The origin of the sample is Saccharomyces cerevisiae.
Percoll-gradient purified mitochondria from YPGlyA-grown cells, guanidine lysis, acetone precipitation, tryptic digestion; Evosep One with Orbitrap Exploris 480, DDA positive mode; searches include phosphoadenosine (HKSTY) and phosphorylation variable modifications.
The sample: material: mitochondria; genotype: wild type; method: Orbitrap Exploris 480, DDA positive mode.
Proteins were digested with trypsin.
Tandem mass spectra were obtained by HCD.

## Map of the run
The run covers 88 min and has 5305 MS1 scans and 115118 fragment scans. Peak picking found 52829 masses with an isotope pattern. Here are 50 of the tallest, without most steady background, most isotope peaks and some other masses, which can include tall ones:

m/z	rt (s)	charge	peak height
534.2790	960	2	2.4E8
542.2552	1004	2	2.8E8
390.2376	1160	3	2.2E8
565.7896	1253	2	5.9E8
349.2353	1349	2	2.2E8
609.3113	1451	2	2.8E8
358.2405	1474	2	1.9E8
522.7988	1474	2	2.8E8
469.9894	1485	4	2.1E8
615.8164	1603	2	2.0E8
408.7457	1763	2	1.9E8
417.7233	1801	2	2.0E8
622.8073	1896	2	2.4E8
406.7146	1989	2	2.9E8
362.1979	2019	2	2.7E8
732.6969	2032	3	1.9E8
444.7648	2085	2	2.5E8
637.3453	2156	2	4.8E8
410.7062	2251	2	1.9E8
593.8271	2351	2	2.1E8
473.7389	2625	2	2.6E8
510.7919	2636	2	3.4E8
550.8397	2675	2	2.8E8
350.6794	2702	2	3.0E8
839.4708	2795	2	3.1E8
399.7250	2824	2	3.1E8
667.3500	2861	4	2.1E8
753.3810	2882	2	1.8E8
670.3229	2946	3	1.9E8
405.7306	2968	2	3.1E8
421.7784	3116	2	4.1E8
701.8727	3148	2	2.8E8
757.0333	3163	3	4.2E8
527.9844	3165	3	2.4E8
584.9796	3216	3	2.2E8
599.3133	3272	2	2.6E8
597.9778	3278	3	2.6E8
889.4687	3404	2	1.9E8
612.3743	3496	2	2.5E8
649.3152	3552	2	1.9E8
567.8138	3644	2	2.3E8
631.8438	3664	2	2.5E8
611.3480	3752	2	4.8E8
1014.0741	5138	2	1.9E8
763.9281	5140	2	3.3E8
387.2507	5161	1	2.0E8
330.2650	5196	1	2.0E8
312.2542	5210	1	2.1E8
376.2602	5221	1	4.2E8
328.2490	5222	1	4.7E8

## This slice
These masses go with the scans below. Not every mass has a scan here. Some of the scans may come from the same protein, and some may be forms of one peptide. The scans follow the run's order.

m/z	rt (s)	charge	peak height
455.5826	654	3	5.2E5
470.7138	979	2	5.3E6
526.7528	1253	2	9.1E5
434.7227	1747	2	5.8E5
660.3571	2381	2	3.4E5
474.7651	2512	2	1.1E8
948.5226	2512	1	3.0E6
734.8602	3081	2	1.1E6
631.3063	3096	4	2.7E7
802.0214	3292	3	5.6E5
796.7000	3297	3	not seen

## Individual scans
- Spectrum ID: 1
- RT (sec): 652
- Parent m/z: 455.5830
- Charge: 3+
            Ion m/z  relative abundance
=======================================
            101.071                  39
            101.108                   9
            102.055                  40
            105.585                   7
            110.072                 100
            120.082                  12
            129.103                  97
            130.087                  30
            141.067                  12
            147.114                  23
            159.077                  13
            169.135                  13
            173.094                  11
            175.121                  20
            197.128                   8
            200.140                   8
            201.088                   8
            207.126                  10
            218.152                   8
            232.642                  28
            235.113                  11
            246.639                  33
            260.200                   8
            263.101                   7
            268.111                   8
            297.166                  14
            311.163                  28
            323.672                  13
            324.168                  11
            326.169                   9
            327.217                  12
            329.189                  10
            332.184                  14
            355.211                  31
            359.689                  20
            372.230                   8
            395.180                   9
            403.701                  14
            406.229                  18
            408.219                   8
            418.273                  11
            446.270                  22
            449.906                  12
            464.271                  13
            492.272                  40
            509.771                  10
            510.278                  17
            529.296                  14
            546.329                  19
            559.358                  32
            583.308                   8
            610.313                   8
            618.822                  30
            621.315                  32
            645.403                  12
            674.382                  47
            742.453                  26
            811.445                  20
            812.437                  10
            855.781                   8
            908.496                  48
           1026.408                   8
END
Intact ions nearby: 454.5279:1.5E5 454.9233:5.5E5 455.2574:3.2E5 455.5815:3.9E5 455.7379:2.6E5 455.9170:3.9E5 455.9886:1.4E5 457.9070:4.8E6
Fragment annotation: y1 +R at 175.121 | y4 +SAI at 446.270 | y5 +L at 559.358 | y6 +D at 674.382 | y7 +H at 811.445 | y7 2+ at 406.229 | y8 +P at 908.496 | y10 2+ +EQ at 583.308 | y11 2+ +A at 618.822 | b2 +KA at 200.140 | b7 2+ at 403.701 | y9-H2O 2+ at 509.771 | y11-NH3 2+ at 610.313 | b7-NH3 2+ at 395.180 | a1 at 101.108 | p-NH3 3+ at 449.906 | Imm-Q at 101.071 | Imm-E at 102.055 | Imm-H at 110.072
Suggested sequence: KAEQPHDLSAIR
Estimated confidence: confident, 99%
Lower-ranked matches: none

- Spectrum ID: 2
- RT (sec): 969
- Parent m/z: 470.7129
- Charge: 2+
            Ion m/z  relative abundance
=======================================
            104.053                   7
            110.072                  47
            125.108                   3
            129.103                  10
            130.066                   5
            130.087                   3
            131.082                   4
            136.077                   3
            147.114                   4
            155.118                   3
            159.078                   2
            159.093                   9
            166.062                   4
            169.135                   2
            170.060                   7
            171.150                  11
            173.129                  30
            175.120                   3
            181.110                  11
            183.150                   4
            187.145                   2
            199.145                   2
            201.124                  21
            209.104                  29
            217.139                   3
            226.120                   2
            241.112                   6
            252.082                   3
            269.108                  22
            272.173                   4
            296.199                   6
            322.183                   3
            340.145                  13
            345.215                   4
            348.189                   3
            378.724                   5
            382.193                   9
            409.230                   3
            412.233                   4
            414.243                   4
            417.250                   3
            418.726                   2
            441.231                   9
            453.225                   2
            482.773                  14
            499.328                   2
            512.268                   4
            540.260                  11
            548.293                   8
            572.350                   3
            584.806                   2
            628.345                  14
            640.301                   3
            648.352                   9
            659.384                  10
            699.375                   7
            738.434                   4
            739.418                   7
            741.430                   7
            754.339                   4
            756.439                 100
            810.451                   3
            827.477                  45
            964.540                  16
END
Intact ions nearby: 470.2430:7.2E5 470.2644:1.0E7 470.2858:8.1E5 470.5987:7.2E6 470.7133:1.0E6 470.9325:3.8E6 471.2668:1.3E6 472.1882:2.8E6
Fragment annotation: y1 +K at 147.114 | y3 +NS at 348.189 | y5 +YE at 640.301 | y6 +N at 754.339 | y1-H2O at 129.103 | y1-NH3 at 130.087 | Imm-Y at 136.077 | Imm-W at 159.093
Suggested sequence: WNYENSK
Estimated confidence: probable, 90%
Lower-ranked matches: none

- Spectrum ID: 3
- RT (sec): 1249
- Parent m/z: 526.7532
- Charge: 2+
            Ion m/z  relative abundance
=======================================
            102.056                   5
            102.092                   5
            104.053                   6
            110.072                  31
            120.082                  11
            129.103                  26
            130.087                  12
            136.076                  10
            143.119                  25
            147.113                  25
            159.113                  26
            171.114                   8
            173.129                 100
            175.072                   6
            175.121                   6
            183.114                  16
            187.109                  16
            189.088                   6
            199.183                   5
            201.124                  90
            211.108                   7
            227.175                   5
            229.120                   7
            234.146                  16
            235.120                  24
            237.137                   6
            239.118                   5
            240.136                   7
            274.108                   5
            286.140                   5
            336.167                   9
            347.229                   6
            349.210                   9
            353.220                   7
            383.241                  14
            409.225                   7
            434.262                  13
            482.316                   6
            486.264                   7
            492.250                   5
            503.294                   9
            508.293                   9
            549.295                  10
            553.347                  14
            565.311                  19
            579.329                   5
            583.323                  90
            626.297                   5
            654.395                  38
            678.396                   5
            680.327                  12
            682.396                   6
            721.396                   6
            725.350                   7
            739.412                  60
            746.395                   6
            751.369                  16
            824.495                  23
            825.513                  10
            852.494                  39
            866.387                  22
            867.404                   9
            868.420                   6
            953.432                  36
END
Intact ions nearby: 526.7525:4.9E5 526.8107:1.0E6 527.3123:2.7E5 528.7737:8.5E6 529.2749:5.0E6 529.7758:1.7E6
Fragment annotation: y1 +K at 147.113 | y2 +S at 234.146 | y3 +L at 347.229 | y4 +S at 434.262 | y5 +D at 549.295 | y6 +M at 680.327 | y7 +A at 751.369 | y8 +D at 866.387 | y9 +S at 953.432 | b2 +VS at 187.109 | y1-H2O at 129.103 | y1-NH3 at 130.087 | a2 at 159.113 | Imm-M at 104.053
Suggested sequence: VSDAMDSLSK
Estimated confidence: confident, 99%
Lower-ranked matches: none

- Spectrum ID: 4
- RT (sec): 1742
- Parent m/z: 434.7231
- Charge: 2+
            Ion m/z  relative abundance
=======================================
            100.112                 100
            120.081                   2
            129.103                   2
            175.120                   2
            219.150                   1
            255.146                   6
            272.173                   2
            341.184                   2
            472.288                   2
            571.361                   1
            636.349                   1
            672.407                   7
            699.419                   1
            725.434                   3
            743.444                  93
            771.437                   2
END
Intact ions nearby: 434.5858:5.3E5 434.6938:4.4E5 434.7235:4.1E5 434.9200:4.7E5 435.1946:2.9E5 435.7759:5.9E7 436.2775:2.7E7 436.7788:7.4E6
Fragment annotation: y1 +R at 175.120 | y6 at 636.349 | Imm-F at 120.081
Suggested sequence: MTTVFGGR
Estimated confidence: probable, 90%
Lower-ranked matches: none

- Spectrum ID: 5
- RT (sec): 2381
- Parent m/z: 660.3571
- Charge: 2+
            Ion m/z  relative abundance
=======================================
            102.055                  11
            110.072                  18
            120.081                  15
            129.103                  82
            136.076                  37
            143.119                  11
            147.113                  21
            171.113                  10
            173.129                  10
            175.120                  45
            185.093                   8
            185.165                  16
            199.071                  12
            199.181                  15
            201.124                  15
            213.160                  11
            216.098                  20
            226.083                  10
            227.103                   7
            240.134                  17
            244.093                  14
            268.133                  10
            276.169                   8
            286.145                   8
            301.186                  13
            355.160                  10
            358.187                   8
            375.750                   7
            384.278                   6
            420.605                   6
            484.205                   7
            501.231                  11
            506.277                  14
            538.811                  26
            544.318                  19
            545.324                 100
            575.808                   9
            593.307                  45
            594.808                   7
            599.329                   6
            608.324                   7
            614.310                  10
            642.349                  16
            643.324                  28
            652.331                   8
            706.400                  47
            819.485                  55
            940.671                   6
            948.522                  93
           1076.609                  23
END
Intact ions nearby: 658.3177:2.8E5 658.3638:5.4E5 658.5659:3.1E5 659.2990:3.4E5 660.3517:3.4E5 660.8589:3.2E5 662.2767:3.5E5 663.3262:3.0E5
Fragment annotation: y1 +R at 175.120 | y4 +TVM at 506.277 | y5 +S at 593.307 | y6 +L at 706.400 | y7 +L at 819.485 | y8 +E at 948.522 | y9 +K at 1076.609 | y9 2+ at 538.811 | b2 +NE at 244.093 | b4 +KE at 501.231 | b5 +L at 614.310 | y10-NH3 2+ at 594.808 | b2-H2O at 226.083 | b3-NH3 at 355.160 | b4-NH3 at 484.205 | a2 at 216.098 | int. LS-CO at 173.129 | int. LS at 201.124 | Imm-E at 102.055
Suggested sequence: NEKELLSTVMR
Estimated confidence: confident, 99%
Lower-ranked matches: none

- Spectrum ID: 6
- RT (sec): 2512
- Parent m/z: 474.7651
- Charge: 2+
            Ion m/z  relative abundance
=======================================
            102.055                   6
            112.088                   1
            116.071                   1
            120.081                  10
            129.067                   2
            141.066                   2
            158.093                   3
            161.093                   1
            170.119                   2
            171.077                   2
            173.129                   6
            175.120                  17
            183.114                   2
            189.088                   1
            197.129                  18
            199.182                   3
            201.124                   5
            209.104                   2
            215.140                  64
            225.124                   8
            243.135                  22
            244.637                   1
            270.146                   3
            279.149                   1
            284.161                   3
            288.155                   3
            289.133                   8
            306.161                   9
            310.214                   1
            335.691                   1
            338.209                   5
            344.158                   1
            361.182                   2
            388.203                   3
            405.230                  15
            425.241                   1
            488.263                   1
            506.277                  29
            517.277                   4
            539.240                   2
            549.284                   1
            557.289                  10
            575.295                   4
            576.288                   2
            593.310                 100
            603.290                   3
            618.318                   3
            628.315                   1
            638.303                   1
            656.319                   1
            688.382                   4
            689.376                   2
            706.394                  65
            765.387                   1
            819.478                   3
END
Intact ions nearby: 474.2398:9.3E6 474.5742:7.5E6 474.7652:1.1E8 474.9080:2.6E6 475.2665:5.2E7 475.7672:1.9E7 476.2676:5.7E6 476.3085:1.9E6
Against scan 5, this peptide measures about 371.18 Da lighter. The peaks in common include that scan's y1, y4, y5, y6 and y7.
Fragment annotation: y1 +R at 175.120 | y2 +M at 306.161 | y3 +V at 405.230 | y4 +T at 506.277 | y5 +S at 593.310 | y6 +L at 706.394 | y7 +L at 819.478 | b2 +EL at 243.135 | y1-NH3 at 158.093 | y2-NH3 at 289.133 | y3-NH3 at 388.203 | y4-H2O at 488.263 | y4-H2O 2+ at 244.637 | y5-H2O at 575.295 | y5-NH3 at 576.288 | y5-H2O 2+ at 288.155 | y6-H2O at 688.382 | b2-H2O at 225.124 | b3-H2O at 338.209 | b4-H2O at 425.241 | a1 at 102.055 | a2 at 215.140 | int. ST-CO at 161.093 | int. ST-H2O at 171.077 | int. LS-CO at 173.129 | int. LS-H2O at 183.114 | int. ST at 189.088 | int. LS at 201.124 | Imm-R-NH3 at 112.088
Suggested sequence: ELLSTVMR
Estimated confidence: confident, 99%
Lower-ranked matches: none

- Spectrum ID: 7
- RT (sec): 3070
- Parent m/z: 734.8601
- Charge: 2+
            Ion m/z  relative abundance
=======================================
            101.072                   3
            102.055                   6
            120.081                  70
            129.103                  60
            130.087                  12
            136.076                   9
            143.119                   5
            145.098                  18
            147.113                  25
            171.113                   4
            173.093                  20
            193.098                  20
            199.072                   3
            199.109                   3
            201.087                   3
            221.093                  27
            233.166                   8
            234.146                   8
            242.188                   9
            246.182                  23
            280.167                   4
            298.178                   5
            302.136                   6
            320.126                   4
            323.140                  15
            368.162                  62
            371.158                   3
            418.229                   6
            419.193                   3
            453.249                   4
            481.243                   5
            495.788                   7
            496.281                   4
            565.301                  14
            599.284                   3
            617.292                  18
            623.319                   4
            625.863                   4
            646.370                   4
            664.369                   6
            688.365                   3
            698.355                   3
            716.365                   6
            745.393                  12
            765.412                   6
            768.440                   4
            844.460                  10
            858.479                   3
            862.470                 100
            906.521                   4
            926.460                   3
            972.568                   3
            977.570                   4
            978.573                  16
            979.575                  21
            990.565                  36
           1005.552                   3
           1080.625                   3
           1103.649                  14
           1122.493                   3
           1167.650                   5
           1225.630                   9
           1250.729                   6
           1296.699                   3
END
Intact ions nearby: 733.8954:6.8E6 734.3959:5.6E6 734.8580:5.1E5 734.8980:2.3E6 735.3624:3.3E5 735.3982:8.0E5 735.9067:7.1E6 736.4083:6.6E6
Fragment annotation: y1 +K at 147.113 | y2 +S at 234.146 | y9 at 926.460 | b2 +GL at 171.113 | b11 at 1122.493 | y1-H2O at 129.103 | y1-NH3 at 130.087 | a2 at 143.119 | Imm-Q at 101.072 | Imm-E at 102.055
Suggested sequence: GLEGWGETAAQLSK, carrying a sodium ion in place of a proton (+21.982 Da) at an undetermined site
Estimated confidence: possible, 40%
Lower-ranked matches: other (possible, 60%)

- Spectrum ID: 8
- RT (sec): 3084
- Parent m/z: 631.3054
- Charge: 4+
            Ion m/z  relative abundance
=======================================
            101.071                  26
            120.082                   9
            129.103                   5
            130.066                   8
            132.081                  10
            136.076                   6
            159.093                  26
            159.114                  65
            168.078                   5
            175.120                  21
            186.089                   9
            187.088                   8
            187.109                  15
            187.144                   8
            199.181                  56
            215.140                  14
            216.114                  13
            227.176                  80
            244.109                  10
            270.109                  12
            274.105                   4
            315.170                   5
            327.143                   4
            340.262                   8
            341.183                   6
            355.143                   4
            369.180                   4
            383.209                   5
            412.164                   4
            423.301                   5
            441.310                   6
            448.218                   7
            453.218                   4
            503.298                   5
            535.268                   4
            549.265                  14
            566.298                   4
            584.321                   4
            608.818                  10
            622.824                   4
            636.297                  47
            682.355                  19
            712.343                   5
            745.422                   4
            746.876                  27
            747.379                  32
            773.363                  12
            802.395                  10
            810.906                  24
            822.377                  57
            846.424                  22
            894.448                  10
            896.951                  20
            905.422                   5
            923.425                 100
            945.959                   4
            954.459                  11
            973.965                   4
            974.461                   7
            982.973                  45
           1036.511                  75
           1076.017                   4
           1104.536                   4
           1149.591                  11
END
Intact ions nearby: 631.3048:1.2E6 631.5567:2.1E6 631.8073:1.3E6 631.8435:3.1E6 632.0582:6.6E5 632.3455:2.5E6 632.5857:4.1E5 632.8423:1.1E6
Fragment annotation: y1 +R at 175.120 | y4 +EAK at 503.298 | y6 +LE at 745.422 | y10 2+ at 608.818 | y11 2+ +F at 682.355 | y12 2+ +E at 746.876 | y13 2+ +Q at 810.906 | y14 2+ +A at 846.424 | y15 2+ +T at 896.951 | y16 2+ +D at 954.459 | y17 2+ +G at 982.973 | y18 2+ +W at 1076.017 | y19 2+ +G at 1104.536 | b2 +SV at 187.109 | b3 +Q at 315.170 | y13-NH3 2+ at 802.395 | y16-NH3 2+ at 945.959 | y17-H2O 2+ at 973.965 | y17-NH3 2+ at 974.461 | a2 at 159.114 | int. GDT at 274.105 | Imm-Q at 101.071 | Imm-F at 120.082 | Imm-W at 159.093 | y12 2+ M+1 at 747.379
Suggested sequence: SVQGWGDTAQEFGREELEEAKR
Estimated confidence: confident, 99%
Lower-ranked matches: none
Looks chimeric with: ILITWSTGTDR, charge 2, m/z 631.84; its peaks: b2 at 227.176 | b3 at 340.262 | b4 at 441.310 | y4 at 448.218 | y5 at 549.265 | y6 at 636.297 | y7 at 822.377 | y8 at 923.425 | y9 at 1036.511 | y10 at 1149.591

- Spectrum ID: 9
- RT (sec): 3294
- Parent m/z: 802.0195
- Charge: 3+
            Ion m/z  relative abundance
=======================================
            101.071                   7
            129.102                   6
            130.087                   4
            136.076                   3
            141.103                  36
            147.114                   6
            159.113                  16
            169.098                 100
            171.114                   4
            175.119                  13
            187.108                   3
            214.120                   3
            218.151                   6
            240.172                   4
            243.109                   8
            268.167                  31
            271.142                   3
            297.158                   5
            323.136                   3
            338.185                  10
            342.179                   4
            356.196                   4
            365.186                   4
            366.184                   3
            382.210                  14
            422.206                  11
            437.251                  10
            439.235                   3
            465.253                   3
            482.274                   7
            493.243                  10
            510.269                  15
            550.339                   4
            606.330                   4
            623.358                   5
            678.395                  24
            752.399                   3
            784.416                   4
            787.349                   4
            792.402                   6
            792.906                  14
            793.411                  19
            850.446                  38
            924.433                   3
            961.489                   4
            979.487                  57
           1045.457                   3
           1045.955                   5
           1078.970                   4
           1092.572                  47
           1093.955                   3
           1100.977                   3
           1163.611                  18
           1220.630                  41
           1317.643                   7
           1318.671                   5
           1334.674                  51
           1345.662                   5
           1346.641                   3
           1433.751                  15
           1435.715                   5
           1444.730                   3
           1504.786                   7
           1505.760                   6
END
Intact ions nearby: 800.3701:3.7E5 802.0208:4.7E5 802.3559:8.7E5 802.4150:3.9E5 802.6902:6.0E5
Fragment annotation: y1 +K at 147.114 | y2 +A at 218.151 | y13 2+ at 787.349 | y18 2+ at 1045.457 | b2 +SV at 187.108 | b19 2+ at 1093.955 | y1-H2O at 129.102 | y1-NH3 at 130.087 | b2-H2O at 169.098 | b3-H2O at 297.158 | a2 at 159.113 | Imm-Q at 101.071 | y18 2+ M+1 at 1045.955
Suggested sequence: SVQGWGDTAQEFGREELEEAK + a calcium ion in place of two protons (+37.947 Da) (site open)
Estimated confidence: possible, 40%
Lower-ranked matches: other (possible, 60%)

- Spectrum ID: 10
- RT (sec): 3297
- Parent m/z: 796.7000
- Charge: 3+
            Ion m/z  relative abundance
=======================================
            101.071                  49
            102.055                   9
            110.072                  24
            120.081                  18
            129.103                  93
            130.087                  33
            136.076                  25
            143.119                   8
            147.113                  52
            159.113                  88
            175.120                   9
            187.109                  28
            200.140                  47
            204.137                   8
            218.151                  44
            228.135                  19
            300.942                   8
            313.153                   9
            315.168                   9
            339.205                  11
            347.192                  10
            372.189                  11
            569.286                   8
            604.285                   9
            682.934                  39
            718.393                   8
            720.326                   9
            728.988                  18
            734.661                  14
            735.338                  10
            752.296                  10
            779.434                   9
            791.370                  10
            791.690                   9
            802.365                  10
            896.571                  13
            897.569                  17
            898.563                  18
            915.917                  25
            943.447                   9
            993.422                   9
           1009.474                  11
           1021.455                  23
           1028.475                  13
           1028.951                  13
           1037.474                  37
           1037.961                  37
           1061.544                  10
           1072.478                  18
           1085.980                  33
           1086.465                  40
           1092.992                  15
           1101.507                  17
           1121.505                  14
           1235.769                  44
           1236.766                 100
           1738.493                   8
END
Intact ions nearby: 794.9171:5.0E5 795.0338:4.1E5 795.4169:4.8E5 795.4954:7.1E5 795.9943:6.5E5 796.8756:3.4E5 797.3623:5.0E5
Fragment annotation: y1 +K at 147.113 | y2 +A at 218.151 | y3 +E at 347.192 | y16 2+ at 915.917 | y18 2+ +GW at 1037.474 | y19 2+ +Q at 1101.507 | b2 +SV at 187.109 | b3 +Q at 315.168 | b4 +G at 372.189 | b7 +WGD[+21.9819] at 752.296 | b18 2+ at 1021.455 | b19 2+ +E at 1085.980 | b20 2+ +A at 1121.505 | y1-H2O at 129.103 | y1-NH3 at 130.087 | y2-H2O at 200.140 | y18-H2O 2+ at 1028.475 | y18-NH3 2+ at 1028.951 | y19-NH3 2+ at 1092.992 | a2 at 159.113 | Imm-Q at 101.071 | Imm-E at 102.055 | Imm-F at 120.081
Suggested sequence: SVQGWGDTAQEFGREELEEAK plus a sodium ion in place of a proton (+21.982 Da), site not determined
Estimated confidence: possible, 40%
Lower-ranked matches: other (possible, 60%)

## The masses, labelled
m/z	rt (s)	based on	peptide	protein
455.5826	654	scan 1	KAEQPHDLSAIR	YPL107W
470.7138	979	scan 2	WNYENSK	OM45
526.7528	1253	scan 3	VSDAMDSLSK	OM45
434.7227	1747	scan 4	MTTVFGGR	YPL107W
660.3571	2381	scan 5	NEKELLSTVMR	OM45
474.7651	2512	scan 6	ELLSTVMR	OM45
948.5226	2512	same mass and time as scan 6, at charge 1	ELLSTVMR	OM45
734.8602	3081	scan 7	GLEGWGETAAQLSK with a sodium ion in place of a proton (+21.982 Da) (unlocalised) (only a guess)	OM45, if the peptide is right
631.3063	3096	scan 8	SVQGWGDTAQEFGREELEEAKR	OM45
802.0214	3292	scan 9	SVQGWGDTAQEFGREELEEAK + a calcium ion in place of two protons (+37.947 Da) (site open) (only a guess)	OM45, if the peptide is right
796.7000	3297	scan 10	SVQGWGDTAQEFGREELEEAK plus a sodium ion in place of a proton (+21.982 Da), site not determined (only a guess)	OM45, if the peptide is right

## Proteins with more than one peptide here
- Scans 1 and 4: 2 peptides of UPF0651 protein YPL107W, mitochondrial (YPL107W, Q02873). These scans cover residues 44-51 and 155-166 of its 248 residues.
- Scans 2, 3, 5, 6 and 8: 5 peptides of Mitochondrial outer membrane protein OM45 (OM45, P16547). These scans cover residues 150-160, 219-240, 305-311 and 318-327 of its 393 residues. Scans 7, 9 and 10 may belong here too.